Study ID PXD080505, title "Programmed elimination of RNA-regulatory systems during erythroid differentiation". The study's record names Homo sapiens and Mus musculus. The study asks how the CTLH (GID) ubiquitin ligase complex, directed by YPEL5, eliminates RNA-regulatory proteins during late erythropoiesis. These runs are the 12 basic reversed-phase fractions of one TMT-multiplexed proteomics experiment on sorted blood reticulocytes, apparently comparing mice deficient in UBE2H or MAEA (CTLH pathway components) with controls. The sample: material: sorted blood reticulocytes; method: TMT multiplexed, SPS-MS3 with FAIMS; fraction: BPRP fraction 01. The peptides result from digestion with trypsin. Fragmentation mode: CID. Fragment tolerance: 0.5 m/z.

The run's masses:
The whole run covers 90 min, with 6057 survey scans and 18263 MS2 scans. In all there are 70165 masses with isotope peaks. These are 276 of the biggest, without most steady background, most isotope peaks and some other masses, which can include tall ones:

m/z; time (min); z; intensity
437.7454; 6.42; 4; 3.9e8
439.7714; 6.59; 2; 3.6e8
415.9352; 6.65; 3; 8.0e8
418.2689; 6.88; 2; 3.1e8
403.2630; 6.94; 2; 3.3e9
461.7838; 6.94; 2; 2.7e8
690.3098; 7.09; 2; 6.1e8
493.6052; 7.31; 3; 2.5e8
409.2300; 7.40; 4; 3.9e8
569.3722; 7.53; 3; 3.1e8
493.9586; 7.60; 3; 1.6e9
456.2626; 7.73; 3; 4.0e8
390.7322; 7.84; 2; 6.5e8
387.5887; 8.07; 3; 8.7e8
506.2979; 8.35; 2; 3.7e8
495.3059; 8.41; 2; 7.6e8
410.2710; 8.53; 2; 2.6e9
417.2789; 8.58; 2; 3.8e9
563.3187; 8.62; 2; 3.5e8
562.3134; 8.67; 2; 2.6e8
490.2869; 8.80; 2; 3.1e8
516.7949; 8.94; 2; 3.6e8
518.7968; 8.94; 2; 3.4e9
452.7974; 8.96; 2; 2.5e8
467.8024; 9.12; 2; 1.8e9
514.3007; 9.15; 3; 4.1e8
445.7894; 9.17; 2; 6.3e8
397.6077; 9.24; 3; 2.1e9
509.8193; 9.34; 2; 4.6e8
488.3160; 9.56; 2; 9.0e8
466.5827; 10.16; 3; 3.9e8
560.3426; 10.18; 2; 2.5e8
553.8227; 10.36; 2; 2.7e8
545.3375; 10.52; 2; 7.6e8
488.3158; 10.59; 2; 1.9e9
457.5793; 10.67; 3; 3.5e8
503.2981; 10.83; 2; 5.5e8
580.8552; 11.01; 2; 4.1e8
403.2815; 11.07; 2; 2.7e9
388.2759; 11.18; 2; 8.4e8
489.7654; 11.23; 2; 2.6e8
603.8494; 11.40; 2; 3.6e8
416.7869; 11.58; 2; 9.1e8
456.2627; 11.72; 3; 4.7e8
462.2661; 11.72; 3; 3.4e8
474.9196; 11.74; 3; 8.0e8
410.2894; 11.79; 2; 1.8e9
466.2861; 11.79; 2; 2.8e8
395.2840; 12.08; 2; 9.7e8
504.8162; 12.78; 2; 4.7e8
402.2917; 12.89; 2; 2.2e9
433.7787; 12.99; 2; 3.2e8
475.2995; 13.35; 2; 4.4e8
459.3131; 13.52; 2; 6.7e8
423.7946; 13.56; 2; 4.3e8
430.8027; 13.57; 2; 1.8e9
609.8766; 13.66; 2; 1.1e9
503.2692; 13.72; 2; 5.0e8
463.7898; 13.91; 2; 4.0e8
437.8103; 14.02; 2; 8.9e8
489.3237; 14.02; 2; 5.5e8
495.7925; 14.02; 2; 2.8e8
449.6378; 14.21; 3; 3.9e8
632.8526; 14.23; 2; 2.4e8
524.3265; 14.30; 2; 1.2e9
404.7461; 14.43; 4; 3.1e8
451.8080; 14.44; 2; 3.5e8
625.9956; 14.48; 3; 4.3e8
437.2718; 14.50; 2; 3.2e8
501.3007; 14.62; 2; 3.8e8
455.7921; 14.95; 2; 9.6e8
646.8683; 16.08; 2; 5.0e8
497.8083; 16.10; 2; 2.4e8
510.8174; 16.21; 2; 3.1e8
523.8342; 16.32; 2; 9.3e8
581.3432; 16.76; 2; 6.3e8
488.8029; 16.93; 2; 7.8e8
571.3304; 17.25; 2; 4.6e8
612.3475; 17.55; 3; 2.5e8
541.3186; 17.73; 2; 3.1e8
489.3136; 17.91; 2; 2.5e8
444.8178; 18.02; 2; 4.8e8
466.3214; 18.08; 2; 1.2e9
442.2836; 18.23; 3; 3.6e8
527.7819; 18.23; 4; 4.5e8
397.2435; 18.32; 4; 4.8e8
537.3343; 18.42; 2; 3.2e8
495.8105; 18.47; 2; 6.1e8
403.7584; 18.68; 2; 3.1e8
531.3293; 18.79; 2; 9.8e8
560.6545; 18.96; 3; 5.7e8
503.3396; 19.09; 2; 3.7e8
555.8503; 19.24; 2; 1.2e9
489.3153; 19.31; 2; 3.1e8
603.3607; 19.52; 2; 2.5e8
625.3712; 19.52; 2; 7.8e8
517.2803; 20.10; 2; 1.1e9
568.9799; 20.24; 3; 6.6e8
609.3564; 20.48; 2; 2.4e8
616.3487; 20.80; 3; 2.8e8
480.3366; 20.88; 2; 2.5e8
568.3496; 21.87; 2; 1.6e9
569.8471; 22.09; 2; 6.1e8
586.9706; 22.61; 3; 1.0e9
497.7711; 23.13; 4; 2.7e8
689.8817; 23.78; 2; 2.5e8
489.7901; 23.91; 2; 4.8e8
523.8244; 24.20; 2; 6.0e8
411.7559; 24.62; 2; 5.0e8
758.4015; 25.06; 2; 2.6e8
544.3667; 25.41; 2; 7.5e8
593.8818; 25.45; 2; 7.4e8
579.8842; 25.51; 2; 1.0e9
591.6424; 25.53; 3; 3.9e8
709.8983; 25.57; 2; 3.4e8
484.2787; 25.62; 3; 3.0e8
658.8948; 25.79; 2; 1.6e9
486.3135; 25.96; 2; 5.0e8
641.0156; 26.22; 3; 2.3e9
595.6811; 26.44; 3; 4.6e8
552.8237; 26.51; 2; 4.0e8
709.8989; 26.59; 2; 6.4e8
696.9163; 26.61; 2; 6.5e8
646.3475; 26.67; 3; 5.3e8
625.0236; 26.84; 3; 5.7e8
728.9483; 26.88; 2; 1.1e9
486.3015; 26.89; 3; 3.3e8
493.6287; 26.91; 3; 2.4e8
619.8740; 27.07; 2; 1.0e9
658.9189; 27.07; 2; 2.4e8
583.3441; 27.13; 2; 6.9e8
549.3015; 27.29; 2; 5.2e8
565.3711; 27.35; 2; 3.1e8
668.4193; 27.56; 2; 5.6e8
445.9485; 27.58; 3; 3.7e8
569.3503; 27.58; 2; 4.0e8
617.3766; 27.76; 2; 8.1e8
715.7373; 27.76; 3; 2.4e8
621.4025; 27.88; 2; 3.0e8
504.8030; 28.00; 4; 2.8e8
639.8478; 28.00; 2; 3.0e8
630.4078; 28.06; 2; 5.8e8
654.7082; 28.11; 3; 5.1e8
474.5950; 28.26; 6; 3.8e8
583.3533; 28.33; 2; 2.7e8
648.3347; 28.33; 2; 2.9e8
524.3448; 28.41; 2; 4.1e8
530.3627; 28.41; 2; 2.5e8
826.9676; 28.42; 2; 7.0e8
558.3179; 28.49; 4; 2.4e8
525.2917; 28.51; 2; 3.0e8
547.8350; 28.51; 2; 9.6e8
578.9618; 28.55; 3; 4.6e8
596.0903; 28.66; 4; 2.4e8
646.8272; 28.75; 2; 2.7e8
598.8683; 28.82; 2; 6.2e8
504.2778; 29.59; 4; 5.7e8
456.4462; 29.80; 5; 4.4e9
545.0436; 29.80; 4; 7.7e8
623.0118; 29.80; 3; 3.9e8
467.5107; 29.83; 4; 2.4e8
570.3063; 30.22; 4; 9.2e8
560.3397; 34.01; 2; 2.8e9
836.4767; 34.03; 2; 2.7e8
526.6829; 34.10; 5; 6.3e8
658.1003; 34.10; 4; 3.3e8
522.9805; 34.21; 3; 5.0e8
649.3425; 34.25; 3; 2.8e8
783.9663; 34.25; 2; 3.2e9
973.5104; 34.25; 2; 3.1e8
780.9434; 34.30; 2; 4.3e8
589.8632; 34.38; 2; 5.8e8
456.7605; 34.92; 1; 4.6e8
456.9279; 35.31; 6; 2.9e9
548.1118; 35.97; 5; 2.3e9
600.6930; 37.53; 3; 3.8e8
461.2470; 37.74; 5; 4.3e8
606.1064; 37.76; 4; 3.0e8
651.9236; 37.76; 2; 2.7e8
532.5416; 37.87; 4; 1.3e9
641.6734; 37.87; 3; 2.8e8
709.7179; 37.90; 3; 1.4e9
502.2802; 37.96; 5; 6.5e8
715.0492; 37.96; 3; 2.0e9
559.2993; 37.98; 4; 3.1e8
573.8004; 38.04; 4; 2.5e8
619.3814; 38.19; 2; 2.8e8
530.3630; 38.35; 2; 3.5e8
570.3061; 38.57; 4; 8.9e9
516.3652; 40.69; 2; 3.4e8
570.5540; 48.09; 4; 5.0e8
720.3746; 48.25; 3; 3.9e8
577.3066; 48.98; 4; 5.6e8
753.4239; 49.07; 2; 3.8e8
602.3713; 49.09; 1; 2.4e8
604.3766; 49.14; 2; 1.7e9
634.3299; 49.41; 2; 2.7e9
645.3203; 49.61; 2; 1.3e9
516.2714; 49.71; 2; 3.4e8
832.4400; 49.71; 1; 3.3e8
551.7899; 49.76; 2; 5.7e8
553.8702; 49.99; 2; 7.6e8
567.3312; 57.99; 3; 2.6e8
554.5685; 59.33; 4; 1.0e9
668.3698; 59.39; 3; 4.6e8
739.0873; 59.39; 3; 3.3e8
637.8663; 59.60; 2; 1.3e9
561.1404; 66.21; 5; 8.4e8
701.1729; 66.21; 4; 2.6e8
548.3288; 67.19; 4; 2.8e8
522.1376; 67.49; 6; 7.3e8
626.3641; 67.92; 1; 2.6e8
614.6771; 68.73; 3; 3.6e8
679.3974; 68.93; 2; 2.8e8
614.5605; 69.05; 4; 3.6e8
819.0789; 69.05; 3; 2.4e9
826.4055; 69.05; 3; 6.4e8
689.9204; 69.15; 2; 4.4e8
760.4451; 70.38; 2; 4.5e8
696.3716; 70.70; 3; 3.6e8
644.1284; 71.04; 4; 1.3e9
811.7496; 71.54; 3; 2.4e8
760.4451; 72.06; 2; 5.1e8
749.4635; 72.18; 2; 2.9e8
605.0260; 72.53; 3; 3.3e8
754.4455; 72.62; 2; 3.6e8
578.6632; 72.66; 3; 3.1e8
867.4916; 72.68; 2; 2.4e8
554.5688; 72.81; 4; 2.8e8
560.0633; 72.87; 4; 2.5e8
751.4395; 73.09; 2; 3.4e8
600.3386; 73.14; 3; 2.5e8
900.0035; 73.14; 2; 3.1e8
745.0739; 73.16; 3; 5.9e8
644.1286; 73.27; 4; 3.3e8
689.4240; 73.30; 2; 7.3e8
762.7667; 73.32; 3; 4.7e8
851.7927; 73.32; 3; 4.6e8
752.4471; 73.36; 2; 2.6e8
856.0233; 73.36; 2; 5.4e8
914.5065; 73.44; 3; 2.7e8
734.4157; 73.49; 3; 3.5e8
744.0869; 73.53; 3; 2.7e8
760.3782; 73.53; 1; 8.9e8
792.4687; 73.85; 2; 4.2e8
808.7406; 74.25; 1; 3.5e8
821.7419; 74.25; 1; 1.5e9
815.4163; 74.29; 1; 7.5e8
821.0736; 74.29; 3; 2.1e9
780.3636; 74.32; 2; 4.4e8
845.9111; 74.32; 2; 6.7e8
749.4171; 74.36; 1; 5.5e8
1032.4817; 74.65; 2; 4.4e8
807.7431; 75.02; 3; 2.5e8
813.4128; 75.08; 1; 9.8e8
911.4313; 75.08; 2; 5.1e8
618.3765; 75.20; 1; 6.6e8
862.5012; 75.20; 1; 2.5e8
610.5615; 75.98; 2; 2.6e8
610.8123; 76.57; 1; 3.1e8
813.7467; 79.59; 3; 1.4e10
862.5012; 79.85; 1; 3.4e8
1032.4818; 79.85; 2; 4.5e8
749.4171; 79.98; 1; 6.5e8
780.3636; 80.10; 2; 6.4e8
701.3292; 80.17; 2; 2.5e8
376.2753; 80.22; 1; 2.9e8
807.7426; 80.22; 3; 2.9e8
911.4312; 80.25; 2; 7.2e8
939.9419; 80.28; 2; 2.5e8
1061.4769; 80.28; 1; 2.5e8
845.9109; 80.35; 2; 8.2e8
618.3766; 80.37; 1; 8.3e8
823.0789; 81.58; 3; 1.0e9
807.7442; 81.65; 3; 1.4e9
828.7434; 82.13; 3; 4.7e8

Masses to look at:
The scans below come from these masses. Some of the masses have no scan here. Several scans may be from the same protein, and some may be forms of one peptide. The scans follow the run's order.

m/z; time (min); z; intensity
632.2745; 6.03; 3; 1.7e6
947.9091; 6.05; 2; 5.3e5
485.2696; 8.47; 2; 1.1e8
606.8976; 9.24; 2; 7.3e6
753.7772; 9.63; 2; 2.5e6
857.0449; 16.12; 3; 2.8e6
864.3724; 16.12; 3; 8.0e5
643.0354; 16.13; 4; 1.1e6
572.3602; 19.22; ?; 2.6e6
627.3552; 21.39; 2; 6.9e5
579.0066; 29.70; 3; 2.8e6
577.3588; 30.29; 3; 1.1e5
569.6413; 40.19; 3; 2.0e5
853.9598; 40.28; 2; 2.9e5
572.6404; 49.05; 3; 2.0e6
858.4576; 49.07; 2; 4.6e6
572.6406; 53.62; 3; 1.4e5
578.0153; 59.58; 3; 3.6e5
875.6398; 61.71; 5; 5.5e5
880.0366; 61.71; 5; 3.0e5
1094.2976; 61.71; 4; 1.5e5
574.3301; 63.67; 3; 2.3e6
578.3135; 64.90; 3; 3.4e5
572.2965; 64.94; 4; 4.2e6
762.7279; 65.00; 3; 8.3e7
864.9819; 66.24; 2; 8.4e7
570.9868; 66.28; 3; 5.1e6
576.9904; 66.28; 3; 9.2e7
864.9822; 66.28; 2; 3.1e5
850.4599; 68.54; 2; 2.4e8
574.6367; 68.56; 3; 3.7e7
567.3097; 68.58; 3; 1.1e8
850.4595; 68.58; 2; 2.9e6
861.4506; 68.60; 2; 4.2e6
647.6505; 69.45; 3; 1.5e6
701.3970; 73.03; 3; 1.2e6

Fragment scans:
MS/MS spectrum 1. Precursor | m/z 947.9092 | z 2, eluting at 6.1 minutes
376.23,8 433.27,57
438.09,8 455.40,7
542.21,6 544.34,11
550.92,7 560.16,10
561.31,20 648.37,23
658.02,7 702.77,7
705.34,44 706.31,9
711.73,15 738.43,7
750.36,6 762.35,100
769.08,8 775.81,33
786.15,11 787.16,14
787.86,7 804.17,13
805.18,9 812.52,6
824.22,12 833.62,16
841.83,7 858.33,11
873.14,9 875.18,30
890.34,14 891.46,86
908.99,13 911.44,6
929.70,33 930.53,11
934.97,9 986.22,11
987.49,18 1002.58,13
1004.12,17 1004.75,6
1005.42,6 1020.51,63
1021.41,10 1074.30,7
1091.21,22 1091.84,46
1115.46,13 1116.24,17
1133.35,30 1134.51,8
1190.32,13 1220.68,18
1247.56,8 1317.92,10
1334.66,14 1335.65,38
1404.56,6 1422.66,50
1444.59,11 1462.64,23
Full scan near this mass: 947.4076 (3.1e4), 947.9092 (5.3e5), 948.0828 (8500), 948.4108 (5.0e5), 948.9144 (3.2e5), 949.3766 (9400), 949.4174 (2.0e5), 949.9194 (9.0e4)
Ranking:
* DNDGASDEAEEGGSQGK(tmt) 0.99
From: Protein phosphatase 1B (Ppm1b, Q99NF7)
Identified fragments: 376.23 [y1]; 433.27 [y2]; 542.21 [b6-H2O]; 544.34 [y3-NH3]; 560.16 [b6]; 561.31 [y3]; 648.37 [y4]; 658.02 [b7-NH3]; 702.77 [y12-H2O^2+]; 705.34 [y5]; 706.31 [y5 isotope]; 711.73 [y12^2+]; 738.43 [y13-H2O^2+]; 762.35 [y6]; 775.81 [y14^2+]; 786.15 [b8-H2O]; 787.16 [b8-NH3]; 804.17 [b8]; 805.18 [b8 isotope]; 833.62 [y15^2+]; 858.33 [b9-NH3]; 875.18 [b9]; 890.34 [y16^2+]; 891.46 [y7]; 986.22 [b10-H2O]; 1002.58 [y8-H2O]; 1004.12 [b10]; 1020.51 [y8]; 1021.41 [y8 isotope]; 1091.84 [y9]; 1115.46 [b11-H2O]; 1116.24 [b11-NH3]; 1133.35 [b11]; 1134.51 [b11 isotope]; 1190.32 [b12]; 1220.68 [y10]; 1247.56 [b13]; 1334.66 [b14]; 1335.65 [y11]; 1404.56 [y12-H2O]; 1422.66 [y12]; 1444.59 [b15-H2O]; 1462.64 [b15]

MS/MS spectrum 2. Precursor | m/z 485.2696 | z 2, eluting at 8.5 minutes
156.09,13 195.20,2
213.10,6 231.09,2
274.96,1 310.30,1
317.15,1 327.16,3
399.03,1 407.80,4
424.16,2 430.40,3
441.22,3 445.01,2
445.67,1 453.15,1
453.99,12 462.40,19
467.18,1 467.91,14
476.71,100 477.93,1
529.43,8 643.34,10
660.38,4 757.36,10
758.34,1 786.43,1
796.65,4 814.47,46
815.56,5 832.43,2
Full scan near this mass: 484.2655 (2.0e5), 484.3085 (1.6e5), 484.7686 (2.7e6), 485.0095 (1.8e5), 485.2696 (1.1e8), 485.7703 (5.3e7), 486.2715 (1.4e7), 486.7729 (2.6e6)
Ranking:
* (tmt)-SIVNNGH 0.99
From: Carbonic anhydrase 2 (Ca2, P00920)
Identified fragments: 156.09 [y1]; 195.20 [y2-H2O]; 213.10 [y2]; 327.16 [y3]; 430.40 [b2]; 441.22 [y4]; 476.71 [prec-H2O^2+]; 529.43 [b3]; 643.34 [b4]; 757.36 [b5]; 758.34 [b5 isotope]; 814.47 [b6]; 815.56 [b6 isotope]

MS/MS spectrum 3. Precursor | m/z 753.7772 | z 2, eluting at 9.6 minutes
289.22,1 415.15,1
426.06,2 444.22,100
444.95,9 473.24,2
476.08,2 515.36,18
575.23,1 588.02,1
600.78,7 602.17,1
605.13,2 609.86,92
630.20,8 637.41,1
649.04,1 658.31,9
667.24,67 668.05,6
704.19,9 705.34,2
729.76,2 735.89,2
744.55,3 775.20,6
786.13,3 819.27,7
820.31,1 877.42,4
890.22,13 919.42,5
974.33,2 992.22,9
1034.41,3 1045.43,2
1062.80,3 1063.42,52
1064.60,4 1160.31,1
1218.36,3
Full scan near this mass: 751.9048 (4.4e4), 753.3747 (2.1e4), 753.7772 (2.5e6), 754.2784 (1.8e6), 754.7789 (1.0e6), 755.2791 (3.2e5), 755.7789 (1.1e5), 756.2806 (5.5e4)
Ranking:
* (ac)-MDPSDC(cam)EDAPGDR 0.99
From: Uncharacterized protein (Apol8, Q8BZ78)
Identified fragments: 444.22 [y4]; 444.95 [a4]; 473.24 [b4]; 515.36 [y5]; 600.78 [y11-H2O^2+]; 609.86 [y11^2+]; 630.20 [y6]; 658.31 [y12-H2O^2+]; 667.24 [y12^2+]; 877.42 [b7]; 919.42 [y8]; 974.33 [b8-H2O]; 992.22 [b8]; 1034.41 [y9]; 1045.43 [b9-H2O]; 1063.42 [b9]; 1064.60 [b9 isotope]; 1160.31 [b10]; 1218.36 [y11]

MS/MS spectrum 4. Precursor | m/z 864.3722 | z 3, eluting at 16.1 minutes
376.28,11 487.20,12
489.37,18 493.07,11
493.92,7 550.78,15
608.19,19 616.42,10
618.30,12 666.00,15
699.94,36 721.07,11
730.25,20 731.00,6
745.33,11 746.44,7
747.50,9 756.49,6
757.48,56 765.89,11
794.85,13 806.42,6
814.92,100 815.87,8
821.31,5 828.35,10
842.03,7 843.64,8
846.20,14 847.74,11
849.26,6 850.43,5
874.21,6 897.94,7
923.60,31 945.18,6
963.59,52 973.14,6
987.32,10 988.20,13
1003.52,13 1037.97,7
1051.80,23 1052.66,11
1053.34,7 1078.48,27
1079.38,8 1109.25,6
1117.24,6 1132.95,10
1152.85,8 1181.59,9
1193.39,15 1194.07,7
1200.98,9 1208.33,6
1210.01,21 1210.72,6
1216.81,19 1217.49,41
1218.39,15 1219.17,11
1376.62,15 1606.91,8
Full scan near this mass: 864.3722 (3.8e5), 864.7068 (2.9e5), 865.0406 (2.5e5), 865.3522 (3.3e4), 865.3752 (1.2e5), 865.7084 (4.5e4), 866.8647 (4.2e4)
Ranking: not identified

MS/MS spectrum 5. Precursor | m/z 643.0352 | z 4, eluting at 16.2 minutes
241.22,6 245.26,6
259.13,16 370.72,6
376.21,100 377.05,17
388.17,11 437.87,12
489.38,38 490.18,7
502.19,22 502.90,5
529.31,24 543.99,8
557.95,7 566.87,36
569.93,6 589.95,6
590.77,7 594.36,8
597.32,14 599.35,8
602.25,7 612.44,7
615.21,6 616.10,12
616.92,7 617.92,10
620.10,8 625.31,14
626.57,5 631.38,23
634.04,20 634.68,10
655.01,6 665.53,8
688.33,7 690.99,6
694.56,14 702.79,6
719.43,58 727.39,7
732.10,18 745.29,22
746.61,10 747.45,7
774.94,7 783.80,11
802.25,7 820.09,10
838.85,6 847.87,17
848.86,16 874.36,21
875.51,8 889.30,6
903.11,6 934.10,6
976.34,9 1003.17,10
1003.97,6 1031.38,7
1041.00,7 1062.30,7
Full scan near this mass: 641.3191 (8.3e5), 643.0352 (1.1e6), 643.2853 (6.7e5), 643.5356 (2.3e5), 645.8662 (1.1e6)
Ranking:
* (tmt)-GAEEEEEEEDDDSEEEIK(tmt) 0.99
From: Dematin (Dmtn, Q9WV69)
Identified fragments: 245.26 [y2^2+]; 259.13 [a1]; 376.21 [y1]; 377.05 [y1 isotope]; 489.38 [y2]; 502.19 [b7^2+]; 566.87 [b8^2+]; 597.32 [y8^2+]; 631.38 [b9^2+]; 719.43 [y10^2+]; 727.39 [b5-H2O]; 745.29 [b5]; 746.61 [b11^2+]; 783.80 [y11^2+]; 874.36 [b6]; 875.51 [b6 isotope]; 976.34 [b15^2+]; 1041.00 [b16^2+]

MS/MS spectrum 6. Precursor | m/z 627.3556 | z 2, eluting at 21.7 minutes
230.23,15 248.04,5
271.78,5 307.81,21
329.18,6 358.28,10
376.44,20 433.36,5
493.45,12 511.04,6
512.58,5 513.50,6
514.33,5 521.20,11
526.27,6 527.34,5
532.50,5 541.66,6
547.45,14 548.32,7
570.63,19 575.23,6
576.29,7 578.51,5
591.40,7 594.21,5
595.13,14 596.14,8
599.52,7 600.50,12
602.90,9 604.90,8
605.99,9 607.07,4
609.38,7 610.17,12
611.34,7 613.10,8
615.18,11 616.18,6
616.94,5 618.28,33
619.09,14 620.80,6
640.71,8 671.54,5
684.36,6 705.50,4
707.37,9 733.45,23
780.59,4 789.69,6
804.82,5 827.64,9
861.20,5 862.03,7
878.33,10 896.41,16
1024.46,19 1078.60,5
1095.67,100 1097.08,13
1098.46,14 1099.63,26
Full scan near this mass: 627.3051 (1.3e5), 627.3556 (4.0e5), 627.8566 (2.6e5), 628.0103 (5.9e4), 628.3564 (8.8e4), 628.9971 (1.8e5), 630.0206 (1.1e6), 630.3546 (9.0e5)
Ranking: no peptide assigned

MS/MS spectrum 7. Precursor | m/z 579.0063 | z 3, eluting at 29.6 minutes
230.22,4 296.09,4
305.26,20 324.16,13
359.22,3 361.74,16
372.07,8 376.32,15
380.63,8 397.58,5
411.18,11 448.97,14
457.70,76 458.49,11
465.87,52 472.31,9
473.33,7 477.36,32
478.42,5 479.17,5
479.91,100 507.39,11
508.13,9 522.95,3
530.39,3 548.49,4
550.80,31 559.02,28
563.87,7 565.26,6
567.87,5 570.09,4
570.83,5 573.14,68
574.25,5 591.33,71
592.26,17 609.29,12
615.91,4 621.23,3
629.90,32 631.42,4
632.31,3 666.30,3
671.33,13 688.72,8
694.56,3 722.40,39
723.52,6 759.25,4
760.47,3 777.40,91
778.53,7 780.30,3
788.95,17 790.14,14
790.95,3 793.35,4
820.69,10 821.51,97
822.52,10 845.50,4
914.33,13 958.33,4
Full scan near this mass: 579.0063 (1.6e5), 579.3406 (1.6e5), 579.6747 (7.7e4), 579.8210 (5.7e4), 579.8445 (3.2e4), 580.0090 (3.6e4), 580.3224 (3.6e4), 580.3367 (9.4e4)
Ranking:
* (tmt)-ELHLVHWNTK(tmt) 0.99
From: Carbonic anhydrase 2 (Ca2, P00920)
Identified fragments: 305.26 [b3^2+]; 361.74 [b4^2+]; 376.32 [y1]; 411.18 [b5^2+]; 448.97 [y5-H2O^2+]; 457.70 [y5^2+]; 472.31 [b2]; 477.36 [y2]; 478.42 [y2 isotope]; 479.91 [b6^2+]; 507.39 [y6^2+]; 591.33 [y3]; 592.26 [y3 isotope]; 609.29 [b3]; 629.90 [b8^2+]; 671.33 [b9-H2O^2+]; 688.72 [y9^2+]; 722.40 [b4]; 723.52 [b4 isotope]; 777.40 [y4]; 778.53 [y4 isotope]; 821.51 [b5]; 822.52 [b5 isotope]; 914.33 [y5]

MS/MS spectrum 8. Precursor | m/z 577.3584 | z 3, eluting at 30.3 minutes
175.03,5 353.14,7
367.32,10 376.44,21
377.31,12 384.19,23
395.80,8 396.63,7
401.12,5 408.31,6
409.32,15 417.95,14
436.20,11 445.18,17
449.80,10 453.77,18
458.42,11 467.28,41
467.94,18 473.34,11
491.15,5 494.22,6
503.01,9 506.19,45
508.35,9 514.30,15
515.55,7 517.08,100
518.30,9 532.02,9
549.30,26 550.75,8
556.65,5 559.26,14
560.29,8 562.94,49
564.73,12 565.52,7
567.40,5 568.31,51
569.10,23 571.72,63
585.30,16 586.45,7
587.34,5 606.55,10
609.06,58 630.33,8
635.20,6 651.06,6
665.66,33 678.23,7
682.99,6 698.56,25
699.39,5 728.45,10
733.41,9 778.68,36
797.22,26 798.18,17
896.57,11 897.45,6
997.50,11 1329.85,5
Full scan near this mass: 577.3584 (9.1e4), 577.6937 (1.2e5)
Ranking:
* (tmt)-RPLHTVVLALPER 0.99
From: Cerebral cavernous malformations protein 2 homolog (Ccm2, Q8K2Y9)
Identified fragments: 175.03 [y1]; 367.32 [b4^2+]; 384.19 [y3-NH3]; 401.12 [y3]; 417.95 [b5^2+]; 458.42 [b6-H2O^2+]; 467.28 [b6^2+]; 514.30 [y4]; 517.08 [b7^2+]; 567.40 [y5-H2O]; 568.31 [a3 or y10^2+]; 571.72 [prec-H2O^3+]; 585.30 [y5]; 586.45 [y5 isotope]; 609.06 [b9^2+]; 665.66 [b10^2+]; 698.56 [y6]; 699.39 [y6 isotope]; 733.41 [b4]; 778.68 [b12^2+]; 896.57 [y8]; 897.45 [y8 isotope]; 997.50 [y9]; 1329.85 [b10]

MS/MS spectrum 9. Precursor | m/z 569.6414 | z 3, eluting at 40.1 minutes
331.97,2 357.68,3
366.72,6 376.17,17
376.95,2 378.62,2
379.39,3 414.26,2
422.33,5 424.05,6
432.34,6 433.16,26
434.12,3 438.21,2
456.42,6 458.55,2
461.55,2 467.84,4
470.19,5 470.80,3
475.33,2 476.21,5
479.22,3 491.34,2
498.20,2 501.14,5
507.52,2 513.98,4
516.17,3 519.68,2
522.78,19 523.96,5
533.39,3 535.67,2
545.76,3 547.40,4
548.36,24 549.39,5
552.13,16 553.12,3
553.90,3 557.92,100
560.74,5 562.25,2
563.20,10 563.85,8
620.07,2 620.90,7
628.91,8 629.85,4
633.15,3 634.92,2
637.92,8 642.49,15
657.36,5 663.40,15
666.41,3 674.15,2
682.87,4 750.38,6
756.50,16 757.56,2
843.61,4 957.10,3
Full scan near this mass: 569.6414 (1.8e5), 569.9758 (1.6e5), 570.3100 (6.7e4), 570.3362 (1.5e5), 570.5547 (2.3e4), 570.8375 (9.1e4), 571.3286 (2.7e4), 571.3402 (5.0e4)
Ranking:
* (tmt)-LLWNSNSDDGK(tmt) 0.99
From: Ribosome-releasing factor 2, mitochondrial (Gfm2, Q8R2Q4)
Identified fragments: 376.17 [y1 or y5^2+]; 422.33 [b5^2+]; 433.16 [y6^2+ or y2]; 456.42 [b2]; 522.78 [b7^2+]; 533.39 [y8^2+]; 548.36 [y3]; 549.39 [y3 isotope]; 563.85 [prec-H2O^3+]; 628.91 [b9-H2O^2+]; 642.49 [b3]; 663.40 [y4]; 666.41 [b10^2+]; 682.87 [y10^2+]; 750.38 [y5]; 756.50 [b4]; 757.56 [b4 isotope]; 843.61 [b5]

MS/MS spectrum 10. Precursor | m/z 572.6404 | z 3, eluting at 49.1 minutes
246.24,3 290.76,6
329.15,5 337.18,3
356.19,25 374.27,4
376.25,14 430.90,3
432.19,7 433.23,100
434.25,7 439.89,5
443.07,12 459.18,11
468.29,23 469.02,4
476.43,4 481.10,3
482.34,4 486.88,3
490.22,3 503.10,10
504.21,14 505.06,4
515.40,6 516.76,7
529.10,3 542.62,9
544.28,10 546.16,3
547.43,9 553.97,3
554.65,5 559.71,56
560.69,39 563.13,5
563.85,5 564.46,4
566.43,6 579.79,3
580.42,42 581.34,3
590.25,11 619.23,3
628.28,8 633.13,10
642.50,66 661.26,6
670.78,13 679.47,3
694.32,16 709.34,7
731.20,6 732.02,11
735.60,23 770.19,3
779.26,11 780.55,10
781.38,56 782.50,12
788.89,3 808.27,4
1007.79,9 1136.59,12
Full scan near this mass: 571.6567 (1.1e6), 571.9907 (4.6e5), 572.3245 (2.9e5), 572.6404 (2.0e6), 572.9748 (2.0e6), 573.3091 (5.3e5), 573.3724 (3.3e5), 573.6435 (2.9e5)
Ranking:
* (tmt)-VFAM(ox)SPEEFGK(tmt) 0.99
From: Dematin (Dmtn, Q9WV69)
Identified fragments: 290.76 [y3^2+]; 329.15 [b1]; 376.25 [y1]; 433.23 [y2]; 434.25 [y2 isotope]; 439.89 [b6^2+]; 468.29 [y6^2+]; 476.43 [b2]; 504.21 [b7^2+]; 547.43 [b3]; 559.71 [b8-H2O^2+]; 580.42 [y3]; 581.34 [y3 isotope]; 642.50 [b9^2+]; 670.78 [b10^2+]; 694.32 [b4 or y10^2+]; 709.34 [y4]; 781.38 [b5]; 782.50 [b5 isotope]; 1136.59 [b8]

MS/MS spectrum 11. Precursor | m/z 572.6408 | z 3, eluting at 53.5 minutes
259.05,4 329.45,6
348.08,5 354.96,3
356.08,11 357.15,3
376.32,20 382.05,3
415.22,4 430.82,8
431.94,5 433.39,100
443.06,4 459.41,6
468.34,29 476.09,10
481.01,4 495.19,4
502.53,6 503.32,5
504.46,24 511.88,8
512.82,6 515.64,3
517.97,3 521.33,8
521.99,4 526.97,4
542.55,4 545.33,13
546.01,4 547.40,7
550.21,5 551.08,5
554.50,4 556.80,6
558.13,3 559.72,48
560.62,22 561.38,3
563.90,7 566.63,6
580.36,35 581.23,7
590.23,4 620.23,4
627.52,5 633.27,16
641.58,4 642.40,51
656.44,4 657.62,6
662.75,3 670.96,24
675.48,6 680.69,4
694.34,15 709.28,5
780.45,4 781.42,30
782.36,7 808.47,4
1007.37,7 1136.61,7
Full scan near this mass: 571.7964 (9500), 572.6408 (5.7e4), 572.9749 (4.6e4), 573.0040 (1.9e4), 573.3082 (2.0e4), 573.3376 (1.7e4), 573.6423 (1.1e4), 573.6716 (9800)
The same precursor as scan 10, but 4 min later. Shared peaks include scan 10's b7^2+, b8, b9^2+, b10^2+, y1, y2, y3 and y6^2+.
Ranking:
* (tmt)-VFAM(ox)SPEEFGK(tmt) 0.99
From: Dematin (Dmtn, Q9WV69)
Identified fragments: 329.45 [b1]; 376.32 [y1]; 430.82 [b6-H2O^2+]; 433.39 [y2]; 468.34 [y6^2+]; 476.09 [b2]; 504.46 [b7^2+]; 511.88 [y7^2+]; 547.40 [b3]; 559.72 [b8-H2O^2+]; 580.36 [y3]; 581.23 [y3 isotope]; 633.27 [b9-H2O^2+]; 642.40 [b9^2+]; 670.96 [b10^2+]; 694.34 [b4 or y10^2+]; 781.42 [b5]; 782.36 [b5 isotope]; 1136.61 [b8]

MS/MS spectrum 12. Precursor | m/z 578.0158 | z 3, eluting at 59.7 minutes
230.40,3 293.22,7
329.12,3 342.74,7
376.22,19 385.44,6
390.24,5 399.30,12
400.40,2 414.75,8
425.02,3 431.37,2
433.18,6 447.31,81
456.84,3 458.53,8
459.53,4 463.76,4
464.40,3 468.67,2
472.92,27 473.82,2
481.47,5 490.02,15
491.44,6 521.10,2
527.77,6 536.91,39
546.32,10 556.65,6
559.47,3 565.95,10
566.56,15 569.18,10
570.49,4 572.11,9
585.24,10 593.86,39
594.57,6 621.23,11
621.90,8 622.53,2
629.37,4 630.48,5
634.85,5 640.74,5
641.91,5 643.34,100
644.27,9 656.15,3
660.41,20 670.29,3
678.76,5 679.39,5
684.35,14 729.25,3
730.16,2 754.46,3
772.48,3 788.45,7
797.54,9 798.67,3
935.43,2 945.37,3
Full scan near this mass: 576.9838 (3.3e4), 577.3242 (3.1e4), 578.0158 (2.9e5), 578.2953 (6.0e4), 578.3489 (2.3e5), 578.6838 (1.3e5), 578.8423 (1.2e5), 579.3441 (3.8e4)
Ranking:
* (tmt)-FAHVIFQNVAK(tmt) 0.99
From: Tax1-binding protein 1 homolog (Tax1bp1, Q3UKC1)
Identified fragments: 376.22 [y1]; 399.30 [b5^2+]; 447.31 [y2]; 472.92 [b6^2+]; 536.91 [b7^2+]; 546.32 [y3]; 572.11 [prec-H2O^3+]; 593.86 [b8^2+]; 643.34 [b9^2+ or y9^2+]; 660.41 [y4]; 684.35 [b4]; 788.45 [y5]; 797.54 [b5]; 798.67 [b5 isotope]; 935.43 [y6]

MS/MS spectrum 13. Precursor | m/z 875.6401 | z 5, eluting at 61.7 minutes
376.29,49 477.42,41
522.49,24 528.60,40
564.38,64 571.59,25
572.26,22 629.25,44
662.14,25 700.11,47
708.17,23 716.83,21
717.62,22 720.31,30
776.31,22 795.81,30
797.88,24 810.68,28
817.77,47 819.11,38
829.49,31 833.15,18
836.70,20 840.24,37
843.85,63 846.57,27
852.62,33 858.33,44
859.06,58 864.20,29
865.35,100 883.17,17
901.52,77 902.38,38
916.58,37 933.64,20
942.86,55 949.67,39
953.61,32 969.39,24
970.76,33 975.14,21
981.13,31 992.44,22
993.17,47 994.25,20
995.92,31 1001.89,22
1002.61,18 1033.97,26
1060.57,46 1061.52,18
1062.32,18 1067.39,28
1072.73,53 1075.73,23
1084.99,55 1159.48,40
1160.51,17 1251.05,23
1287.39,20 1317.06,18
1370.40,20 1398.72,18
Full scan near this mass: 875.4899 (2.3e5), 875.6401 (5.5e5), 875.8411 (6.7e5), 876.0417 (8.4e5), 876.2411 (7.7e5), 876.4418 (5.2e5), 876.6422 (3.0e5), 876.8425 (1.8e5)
Ranking:
* (tmt)-VNDASINTDPAASTSASAVDVK(tmt)PAASC(cam)AETGFDMSTK(tmt) 0.90
From: Tax1-binding protein 1 homolog (Tax1bp1, Q3UKC1)
Identified fragments: 376.29 [y1]; 477.42 [y2]; 564.38 [y3]; 629.25 [b4]; 810.68 [y5]; 829.49 [b6]; 901.52 [y22^3+ or y15^2+]; 1001.89 [b19^2+]; 1072.73 [y28^3+]; 1159.48 [b9]; 1160.51 [b9 isotope]; 1287.39 [b22^2+]; 1398.72 [b12]

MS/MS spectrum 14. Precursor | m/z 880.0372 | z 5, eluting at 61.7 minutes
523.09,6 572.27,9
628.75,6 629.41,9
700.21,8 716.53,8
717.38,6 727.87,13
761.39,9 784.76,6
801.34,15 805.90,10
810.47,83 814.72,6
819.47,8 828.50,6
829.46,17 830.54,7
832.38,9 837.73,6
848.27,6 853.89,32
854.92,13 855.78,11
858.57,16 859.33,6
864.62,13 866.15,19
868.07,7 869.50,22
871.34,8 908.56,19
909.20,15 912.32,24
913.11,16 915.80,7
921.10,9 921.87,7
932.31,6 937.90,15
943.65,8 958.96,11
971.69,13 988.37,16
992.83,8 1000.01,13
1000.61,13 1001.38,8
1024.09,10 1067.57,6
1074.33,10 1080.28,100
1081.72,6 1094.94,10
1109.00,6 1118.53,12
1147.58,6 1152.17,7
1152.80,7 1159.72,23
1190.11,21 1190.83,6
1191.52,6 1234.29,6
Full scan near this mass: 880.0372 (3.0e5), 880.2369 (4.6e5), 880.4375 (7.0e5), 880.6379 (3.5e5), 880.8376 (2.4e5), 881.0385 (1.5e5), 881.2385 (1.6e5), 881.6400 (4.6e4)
Ranking:
* (tmt)-VNDASINTDPAASTSASAVDVK(tmt)PAASC(cam)AETGFDMSTK(tmt) with a sodium ion in place of a proton (+21.982 Da) (unlocalised) 0.40
From: Tax1-binding protein 1 homolog (Tax1bp1, Q3UKC1), if the peptide is right
Identified fragments: 629.41 [b4]; 716.53 [b5]; 810.47 [y5]; 829.46 [b6]; 830.54 [b6 isotope]; 832.38 [y19^3+]; 1024.09 [y26^3+]; 1080.28 [y28^3+]; 1118.53 [y29^3+]; 1159.72 [b9]

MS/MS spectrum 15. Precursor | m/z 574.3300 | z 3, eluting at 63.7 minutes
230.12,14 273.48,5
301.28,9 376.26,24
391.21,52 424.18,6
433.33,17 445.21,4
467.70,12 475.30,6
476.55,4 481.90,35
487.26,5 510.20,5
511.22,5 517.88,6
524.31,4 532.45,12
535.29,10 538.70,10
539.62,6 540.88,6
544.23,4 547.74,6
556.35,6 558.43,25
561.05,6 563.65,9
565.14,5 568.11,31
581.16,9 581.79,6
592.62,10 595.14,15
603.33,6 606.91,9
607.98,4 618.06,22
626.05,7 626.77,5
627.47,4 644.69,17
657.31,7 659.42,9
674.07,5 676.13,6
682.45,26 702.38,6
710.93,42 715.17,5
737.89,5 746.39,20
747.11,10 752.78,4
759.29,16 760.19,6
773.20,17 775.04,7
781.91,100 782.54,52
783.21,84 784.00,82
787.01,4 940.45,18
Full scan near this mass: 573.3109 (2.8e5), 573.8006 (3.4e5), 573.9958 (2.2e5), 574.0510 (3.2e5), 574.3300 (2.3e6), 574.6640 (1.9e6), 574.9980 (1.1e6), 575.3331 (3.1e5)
Ranking: no reliable match

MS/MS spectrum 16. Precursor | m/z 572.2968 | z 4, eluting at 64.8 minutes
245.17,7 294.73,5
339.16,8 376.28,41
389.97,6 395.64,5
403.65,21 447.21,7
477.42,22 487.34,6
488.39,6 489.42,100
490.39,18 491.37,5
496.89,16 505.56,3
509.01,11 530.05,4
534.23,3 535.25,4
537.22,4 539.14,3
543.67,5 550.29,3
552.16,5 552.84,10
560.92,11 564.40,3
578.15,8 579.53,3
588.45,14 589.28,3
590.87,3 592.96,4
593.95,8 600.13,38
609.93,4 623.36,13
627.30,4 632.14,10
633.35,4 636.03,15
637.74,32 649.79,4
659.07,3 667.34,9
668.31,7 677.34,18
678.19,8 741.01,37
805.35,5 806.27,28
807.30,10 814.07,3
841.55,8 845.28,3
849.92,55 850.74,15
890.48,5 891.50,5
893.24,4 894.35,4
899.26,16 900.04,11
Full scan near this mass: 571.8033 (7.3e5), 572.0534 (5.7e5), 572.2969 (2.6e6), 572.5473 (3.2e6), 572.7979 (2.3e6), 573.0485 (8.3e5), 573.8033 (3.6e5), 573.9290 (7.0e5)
Ranking:
* (tmt)-SFNVEFDDSQDNAVLK(tmt) 0.99
From: Carbonic anhydrase 2 (Ca2, P00920)
Identified fragments: 376.28 [y1]; 477.42 [b6^2+]; 489.42 [y2]; 490.39 [y2 isotope]; 509.01 [y7^2+]; 550.29 [a3]; 578.15 [b3]; 588.45 [y3]; 589.28 [y3 isotope]; 609.93 [y9^2+]; 636.03 [b9^2+]; 667.34 [y10^2+]; 677.34 [b4]; 678.19 [b4 isotope]; 741.01 [y11^2+]; 806.27 [b5]; 807.30 [b5 isotope]; 849.92 [b13^2+]; 899.26 [b14^2+]

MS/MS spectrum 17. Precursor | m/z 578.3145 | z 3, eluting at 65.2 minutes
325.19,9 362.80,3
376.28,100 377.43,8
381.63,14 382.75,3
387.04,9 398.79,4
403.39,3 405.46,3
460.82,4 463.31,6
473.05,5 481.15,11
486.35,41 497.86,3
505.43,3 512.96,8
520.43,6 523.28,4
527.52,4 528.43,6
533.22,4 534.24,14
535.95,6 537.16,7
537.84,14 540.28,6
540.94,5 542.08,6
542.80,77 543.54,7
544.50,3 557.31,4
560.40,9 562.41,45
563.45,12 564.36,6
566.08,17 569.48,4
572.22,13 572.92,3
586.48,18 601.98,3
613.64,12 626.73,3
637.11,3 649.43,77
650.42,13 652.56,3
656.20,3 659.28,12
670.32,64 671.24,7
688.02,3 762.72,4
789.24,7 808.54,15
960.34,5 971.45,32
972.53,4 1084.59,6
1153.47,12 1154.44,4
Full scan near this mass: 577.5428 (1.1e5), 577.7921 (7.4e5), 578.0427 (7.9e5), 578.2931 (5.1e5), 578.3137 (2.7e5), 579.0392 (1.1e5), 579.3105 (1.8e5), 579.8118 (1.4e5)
Ranking:
* (tmt)-EGSSFAYISWK(tmt) 0.99
From: Peptide-N(4)-(N-acetyl-beta-glucosaminyl)asparagine amidase (Ngly1, Q9JI78)
Identified fragments: 325.19 [y3^2+]; 376.28 [y1]; 377.43 [y1 isotope]; 381.63 [y4^2+]; 463.31 [y5^2+]; 486.35 [b7^2+]; 542.80 [b8^2+]; 562.41 [y2]; 563.45 [y2 isotope]; 586.48 [b9^2+]; 649.43 [y3]; 650.42 [y3 isotope]; 659.28 [y9^2+]; 670.32 [b10-H2O^2+]; 688.02 [y10^2+]; 808.54 [b6]; 971.45 [b7]; 972.53 [b7 isotope]; 1084.59 [b8]

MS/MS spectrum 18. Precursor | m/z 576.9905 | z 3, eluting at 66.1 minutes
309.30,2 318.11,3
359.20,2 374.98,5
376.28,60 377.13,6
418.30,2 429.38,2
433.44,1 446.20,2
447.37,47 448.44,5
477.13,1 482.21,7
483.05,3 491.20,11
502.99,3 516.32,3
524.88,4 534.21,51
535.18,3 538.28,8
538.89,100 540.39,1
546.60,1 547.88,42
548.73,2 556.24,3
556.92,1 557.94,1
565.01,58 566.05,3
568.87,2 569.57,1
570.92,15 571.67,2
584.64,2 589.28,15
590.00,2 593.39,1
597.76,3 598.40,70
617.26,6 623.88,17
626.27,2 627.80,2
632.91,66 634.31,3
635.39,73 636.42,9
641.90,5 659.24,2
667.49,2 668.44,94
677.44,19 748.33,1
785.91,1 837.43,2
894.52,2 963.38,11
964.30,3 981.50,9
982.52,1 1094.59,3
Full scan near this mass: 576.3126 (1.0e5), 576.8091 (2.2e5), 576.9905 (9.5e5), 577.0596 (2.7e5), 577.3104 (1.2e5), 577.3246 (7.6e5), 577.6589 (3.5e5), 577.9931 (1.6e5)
Ranking:
* (tmt)-EFSPFGSITSAK(tmt) 0.99
From: Polyadenylate-binding protein (Pabpc4, Q6PHQ9)
Identified fragments: 318.11 [y4^2+]; 374.98 [y5^2+]; 376.28 [y1]; 377.13 [y1 isotope]; 447.37 [y2]; 448.44 [y2 isotope]; 482.21 [b7-H2O^2+]; 491.20 [b7^2+]; 516.32 [y3-H2O]; 534.21 [y3]; 535.18 [y3 isotope]; 538.89 [b8-H2O^2+]; 547.88 [b8^2+]; 570.92 [prec-H2O^3+]; 589.28 [b9-H2O^2+]; 598.40 [b9^2+]; 632.91 [b10-H2O^2+]; 635.39 [y4]; 636.42 [y4 isotope]; 641.90 [b10^2+]; 668.44 [b11-H2O^2+]; 837.43 [b5]; 981.50 [b7]; 982.52 [b7 isotope]; 1094.59 [b8]

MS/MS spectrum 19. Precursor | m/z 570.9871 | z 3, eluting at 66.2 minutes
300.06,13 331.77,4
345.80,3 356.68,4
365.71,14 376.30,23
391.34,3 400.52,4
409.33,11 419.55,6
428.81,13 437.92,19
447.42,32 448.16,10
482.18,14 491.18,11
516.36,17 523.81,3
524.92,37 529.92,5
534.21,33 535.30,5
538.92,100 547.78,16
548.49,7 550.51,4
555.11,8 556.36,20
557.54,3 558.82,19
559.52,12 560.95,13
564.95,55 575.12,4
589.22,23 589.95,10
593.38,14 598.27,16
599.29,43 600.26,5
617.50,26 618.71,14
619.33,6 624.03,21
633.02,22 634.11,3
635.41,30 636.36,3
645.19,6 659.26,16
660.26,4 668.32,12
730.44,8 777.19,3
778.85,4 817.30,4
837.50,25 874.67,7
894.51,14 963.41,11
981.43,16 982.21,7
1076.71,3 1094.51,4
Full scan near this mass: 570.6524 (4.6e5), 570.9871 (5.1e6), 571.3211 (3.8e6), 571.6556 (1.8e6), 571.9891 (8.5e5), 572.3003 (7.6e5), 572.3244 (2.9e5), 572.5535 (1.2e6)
Relative to scan 18, the neutral mass is about 18.01 Da lighter. Recurring here: that scan's b5, b7, b7^2+, b8, b8^2+, y1, y2 and y3. Moved by the same mass, divided by the ion's charge: scan 18's b9^2+ to 589.22, b10^2+ to 633.02, y4 to 617.50.
Ranking:
* (tmt)-EFSPFGSIT(-h2o)SAK(tmt) 0.65
* (tmt)-EFSPFGSITS(-h2o)AK(tmt) 0.25
Positional isomers that this scan does not fully resolve.
From: Polyadenylate-binding protein (Pabpc4, Q6PHQ9)
Identified fragments for the leading candidate: 376.30 [y1]; 409.33 [y6^2+]; 428.81 [y7-H2O^2+]; 437.92 [y7^2+]; 447.42 [y2]; 491.18 [b7^2+]; 516.36 [y3-H2O]; 534.21 [y3]; 535.30 [y3 isotope]; 538.92 [b8-H2O^2+]; 547.78 [b8^2+]; 564.95 [prec-H2O^3+]; 589.22 [b9^2+]; 593.38 [b3]; 617.50 [y4]; 624.03 [b10-H2O^2+]; 633.02 [b10^2+]; 730.44 [y5]; 837.50 [b5]; 874.67 [y7]; 894.51 [b6]; 981.43 [b7]; 1094.51 [b8]

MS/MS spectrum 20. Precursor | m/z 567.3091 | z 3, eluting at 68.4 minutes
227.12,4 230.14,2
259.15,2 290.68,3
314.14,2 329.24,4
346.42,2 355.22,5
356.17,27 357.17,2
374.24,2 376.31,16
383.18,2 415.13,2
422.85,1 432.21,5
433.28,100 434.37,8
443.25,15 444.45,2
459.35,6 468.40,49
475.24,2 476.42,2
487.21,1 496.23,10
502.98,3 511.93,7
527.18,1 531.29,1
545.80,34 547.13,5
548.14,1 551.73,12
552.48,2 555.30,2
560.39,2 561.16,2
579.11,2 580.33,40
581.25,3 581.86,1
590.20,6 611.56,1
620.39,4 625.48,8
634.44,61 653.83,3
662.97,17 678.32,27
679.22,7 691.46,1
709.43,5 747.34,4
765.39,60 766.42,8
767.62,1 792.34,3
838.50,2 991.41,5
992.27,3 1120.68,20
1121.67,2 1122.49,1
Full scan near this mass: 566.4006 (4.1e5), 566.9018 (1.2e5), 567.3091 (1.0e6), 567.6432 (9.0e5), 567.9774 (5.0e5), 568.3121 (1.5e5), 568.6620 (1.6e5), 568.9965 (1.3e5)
Relative to scan 10, this peptide measures about 15.99 Da lighter. The peaks in common include that scan's b1, y1, y2, y3, y3^2+, y4 and y6^2+. Moved by the same mass, divided by the ion's charge: scan 10's b5 to 765.39, b7^2+ to 496.23, b8 to 1120.68, b9^2+ to 634.44, b10^2+ to 662.97.
Ranking:
* (tmt)-VFAMSPEEFGK(tmt) 0.99
From: Dematin (Dmtn, Q9WV69)
Identified fragments: 290.68 [y3^2+]; 329.24 [b1]; 355.22 [y4^2+]; 376.31 [y1]; 383.18 [b5^2+]; 433.28 [y2]; 434.37 [y2 isotope]; 468.40 [y6^2+]; 496.23 [b7^2+]; 511.93 [y7^2+]; 551.73 [b8-H2O^2+]; 580.33 [y3]; 581.25 [y3 isotope]; 625.48 [b9-H2O^2+]; 634.44 [b9^2+]; 653.83 [b10-H2O^2+]; 662.97 [b10^2+]; 678.32 [b4]; 679.22 [b4 isotope]; 709.43 [y4]; 747.34 [b5-H2O]; 765.39 [b5]; 766.42 [b5 isotope]; 838.50 [y5]; 991.41 [b7]; 992.27 [b7 isotope]; 1120.68 [b8]; 1121.67 [b8 isotope]

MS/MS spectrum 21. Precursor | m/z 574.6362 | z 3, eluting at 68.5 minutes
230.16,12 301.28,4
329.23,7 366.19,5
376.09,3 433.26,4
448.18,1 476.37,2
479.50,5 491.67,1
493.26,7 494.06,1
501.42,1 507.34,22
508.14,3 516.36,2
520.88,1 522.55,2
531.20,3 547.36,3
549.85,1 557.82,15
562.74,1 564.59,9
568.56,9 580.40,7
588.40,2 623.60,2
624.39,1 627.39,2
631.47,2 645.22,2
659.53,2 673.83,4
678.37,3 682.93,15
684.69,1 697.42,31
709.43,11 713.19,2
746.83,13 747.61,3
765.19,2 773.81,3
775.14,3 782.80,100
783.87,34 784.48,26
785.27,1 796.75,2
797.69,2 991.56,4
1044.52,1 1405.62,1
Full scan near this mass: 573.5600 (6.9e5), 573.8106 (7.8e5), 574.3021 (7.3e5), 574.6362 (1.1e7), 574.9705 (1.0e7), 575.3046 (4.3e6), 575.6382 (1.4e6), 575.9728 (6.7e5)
Against scan 20, this peptide measures about 21.98 Da heavier. Recurring here: that scan's b1, b4, y2, y3 and y4. Moved by the same mass, divided by the ion's charge: that scan's b7^2+ to 507.34, b10^2+ to 673.83, y6^2+ to 479.50.
Ranking:
* (tmt)-VFAMSPEEFGK(tmt) plus a sodium ion in place of a proton (+21.982 Da), site not determined 0.90
From: Dematin (Dmtn, Q9WV69)
Identified fragments: 301.28 [a1]; 329.23 [b1]; 433.26 [y2]; 476.37 [b2]; 479.50 [y6^2+]; 507.34 [b7^2+]; 547.36 [b3]; 568.56 [prec-H2O^3+]; 580.40 [y3]; 588.40 [y8^2+]; 673.83 [b10^2+]; 678.37 [b4]; 697.42 [y10^2+]; 709.43 [y4]; 1044.52 [y7]

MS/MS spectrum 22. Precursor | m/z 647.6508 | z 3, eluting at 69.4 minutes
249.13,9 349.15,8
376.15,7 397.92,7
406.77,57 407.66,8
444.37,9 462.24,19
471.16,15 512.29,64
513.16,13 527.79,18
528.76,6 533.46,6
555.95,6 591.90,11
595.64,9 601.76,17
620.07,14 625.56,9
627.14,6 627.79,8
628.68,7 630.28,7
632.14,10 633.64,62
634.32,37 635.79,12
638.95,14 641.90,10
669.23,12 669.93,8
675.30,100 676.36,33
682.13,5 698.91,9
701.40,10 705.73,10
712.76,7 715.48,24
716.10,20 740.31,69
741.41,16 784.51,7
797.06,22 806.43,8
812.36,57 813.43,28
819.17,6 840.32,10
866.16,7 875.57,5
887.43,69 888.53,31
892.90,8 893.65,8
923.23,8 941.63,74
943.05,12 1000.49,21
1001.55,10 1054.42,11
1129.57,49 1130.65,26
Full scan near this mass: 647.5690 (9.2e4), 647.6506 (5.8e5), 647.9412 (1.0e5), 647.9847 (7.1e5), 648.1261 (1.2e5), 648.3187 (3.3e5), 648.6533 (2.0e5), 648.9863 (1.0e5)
Ranking:
* (tmt)-EYFAFIEHYYSSR 0.99
From: TBC1 domain family member 22A (Tbc1d22a, Q8R5A6)
Identified fragments: 349.15 [y3]; 406.77 [y6^2+]; 444.37 [b5^2+]; 462.24 [y7-H2O^2+]; 471.16 [y7^2+]; 512.29 [y4]; 513.16 [y4 isotope]; 527.79 [y8^2+]; 601.76 [y9^2+]; 627.79 [y10-H2O^2+]; 633.64 [b8^2+]; 641.90 [prec-H2O^3+]; 669.23 [b3]; 675.30 [y5]; 676.36 [y5 isotope]; 701.40 [y11-H2O^2+]; 715.48 [b9^2+]; 740.31 [b4]; 741.41 [b4 isotope]; 797.06 [b10^2+]; 812.36 [y6]; 813.43 [y6 isotope]; 840.32 [b11^2+]; 887.43 [b5]; 888.53 [b5 isotope]; 1000.49 [b6]; 1001.55 [b6 isotope]; 1054.42 [y8]; 1129.57 [b7]; 1130.65 [b7 isotope]

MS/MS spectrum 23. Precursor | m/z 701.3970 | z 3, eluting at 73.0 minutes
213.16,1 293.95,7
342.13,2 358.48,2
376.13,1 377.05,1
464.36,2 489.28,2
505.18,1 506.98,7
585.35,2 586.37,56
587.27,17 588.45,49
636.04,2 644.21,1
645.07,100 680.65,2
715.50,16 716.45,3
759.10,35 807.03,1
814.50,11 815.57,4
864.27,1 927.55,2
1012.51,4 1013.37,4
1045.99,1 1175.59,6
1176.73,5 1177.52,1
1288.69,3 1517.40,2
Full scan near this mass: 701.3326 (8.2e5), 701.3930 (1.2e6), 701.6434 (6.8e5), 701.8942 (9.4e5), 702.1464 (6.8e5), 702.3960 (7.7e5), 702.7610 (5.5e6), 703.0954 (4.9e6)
Ranking:
* (tmt)-EVDPNDLYIVEPLK(tmt) 0.99
From: SUN domain-containing ossification factor (Suco, Q8C341)
Identified fragments: 293.95 [y3^2+]; 506.98 [b7^2+]; 586.37 [y3]; 587.27 [y3 isotope]; 588.45 [b8^2+]; 645.07 [b9^2+]; 715.50 [y4]; 716.45 [y4 isotope]; 759.10 [b11^2+]; 814.50 [y5]; 815.57 [y5 isotope]; 927.55 [y6]; 1012.51 [b7]; 1013.37 [b7 isotope]; 1175.59 [b8]; 1288.69 [b9]

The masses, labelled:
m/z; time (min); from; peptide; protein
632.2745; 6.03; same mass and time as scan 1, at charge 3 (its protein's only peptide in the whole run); DNDGASDEAEEGGSQGK(tmt); Ppm1b (rests on one peptide)
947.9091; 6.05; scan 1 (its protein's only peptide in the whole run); DNDGASDEAEEGGSQGK(tmt); Ppm1b (rests on one peptide)
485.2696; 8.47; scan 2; (tmt)-SIVNNGH; Ca2
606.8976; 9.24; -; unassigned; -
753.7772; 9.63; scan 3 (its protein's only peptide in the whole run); (ac)-MDPSDC(cam)EDAPGDR; Apol8 (rests on one peptide)
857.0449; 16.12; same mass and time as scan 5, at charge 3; (tmt)-GAEEEEEEEDDDSEEEIK(tmt); Dmtn
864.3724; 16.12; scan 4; unassigned; -
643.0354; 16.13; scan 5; (tmt)-GAEEEEEEEDDDSEEEIK(tmt); Dmtn
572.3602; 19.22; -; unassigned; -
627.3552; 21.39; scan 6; unassigned; -
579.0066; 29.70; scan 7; (tmt)-ELHLVHWNTK(tmt); Ca2
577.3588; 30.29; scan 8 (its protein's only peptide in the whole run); (tmt)-RPLHTVVLALPER; Ccm2 (rests on one peptide)
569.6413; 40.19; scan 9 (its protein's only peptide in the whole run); (tmt)-LLWNSNSDDGK(tmt); Gfm2 (rests on one peptide)
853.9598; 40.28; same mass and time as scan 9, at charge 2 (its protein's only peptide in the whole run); (tmt)-LLWNSNSDDGK(tmt); Gfm2 (rests on one peptide)
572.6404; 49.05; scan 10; (tmt)-VFAM(ox)SPEEFGK(tmt); Dmtn
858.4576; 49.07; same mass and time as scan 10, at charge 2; (tmt)-VFAM(ox)SPEEFGK(tmt); Dmtn
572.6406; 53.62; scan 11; (tmt)-VFAM(ox)SPEEFGK(tmt); Dmtn
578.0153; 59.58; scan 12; (tmt)-FAHVIFQNVAK(tmt); Tax1bp1
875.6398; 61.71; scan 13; (tmt)-VNDASINTDPAASTSASAVDVK(tmt)PAASC(cam)AETGFDMSTK(tmt); Tax1bp1
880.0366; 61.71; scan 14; (tmt)-VNDASINTDPAASTSASAVDVK(tmt)PAASC(cam)AETGFDMSTK(tmt) with a sodium ion in place of a proton (+21.982 Da); the site is not settled (only a guess); Tax1bp1, if the peptide is right
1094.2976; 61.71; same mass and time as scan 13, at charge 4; (tmt)-VNDASINTDPAASTSASAVDVK(tmt)PAASC(cam)AETGFDMSTK(tmt); Tax1bp1
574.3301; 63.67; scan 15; unassigned; -
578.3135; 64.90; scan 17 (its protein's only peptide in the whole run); (tmt)-EGSSFAYISWK(tmt); Ngly1 (rests on one peptide)
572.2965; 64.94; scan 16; (tmt)-SFNVEFDDSQDNAVLK(tmt); Ca2
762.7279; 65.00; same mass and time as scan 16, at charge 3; (tmt)-SFNVEFDDSQDNAVLK(tmt); Ca2
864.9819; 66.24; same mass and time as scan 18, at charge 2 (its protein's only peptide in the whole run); (tmt)-EFSPFGSITSAK(tmt); Pabpc4 (rests on one peptide)
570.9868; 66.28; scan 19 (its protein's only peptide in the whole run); (tmt)-EFSPFGSIT(-h2o)SAK(tmt) (site uncertain); Pabpc4 (rests on one peptide)
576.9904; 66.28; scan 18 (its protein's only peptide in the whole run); (tmt)-EFSPFGSITSAK(tmt); Pabpc4 (rests on one peptide)
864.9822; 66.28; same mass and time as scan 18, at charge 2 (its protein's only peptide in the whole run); (tmt)-EFSPFGSITSAK(tmt); Pabpc4 (rests on one peptide)
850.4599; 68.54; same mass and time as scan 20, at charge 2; (tmt)-VFAMSPEEFGK(tmt); Dmtn
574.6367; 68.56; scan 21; (tmt)-VFAMSPEEFGK(tmt) plus a sodium ion in place of a proton (+21.982 Da), site not determined; Dmtn
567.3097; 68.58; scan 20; (tmt)-VFAMSPEEFGK(tmt); Dmtn
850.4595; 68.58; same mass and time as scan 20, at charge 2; (tmt)-VFAMSPEEFGK(tmt); Dmtn
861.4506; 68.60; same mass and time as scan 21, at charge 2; (tmt)-VFAMSPEEFGK(tmt) plus a sodium ion in place of a proton (+21.982 Da), site not determined; Dmtn
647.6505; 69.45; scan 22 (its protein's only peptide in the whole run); (tmt)-EYFAFIEHYYSSR; Tbc1d22a (rests on one peptide)
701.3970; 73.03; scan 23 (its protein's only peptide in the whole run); (tmt)-EVDPNDLYIVEPLK(tmt); Suco (rests on one peptide)

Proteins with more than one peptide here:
- Scans 2, 7 and 16: 3 peptides of Carbonic anhydrase 2 (Ca2, P00920). These scans cover residues 58-80 and 117-126 of its 260 residues.
- Scans 5, 10, 11, 20 and 21: 2 peptides of Dematin (Dmtn, Q9WV69). These scans cover residues 214-231 and 379-389 of its 405 residues.
- Scans 12 and 13: 2 peptides of Tax1-binding protein 1 homolog (Tax1bp1, Q3UKC1). These scans cover residues 14-24 and 487-523 of its 814 residues. Scan 14 may belong here too.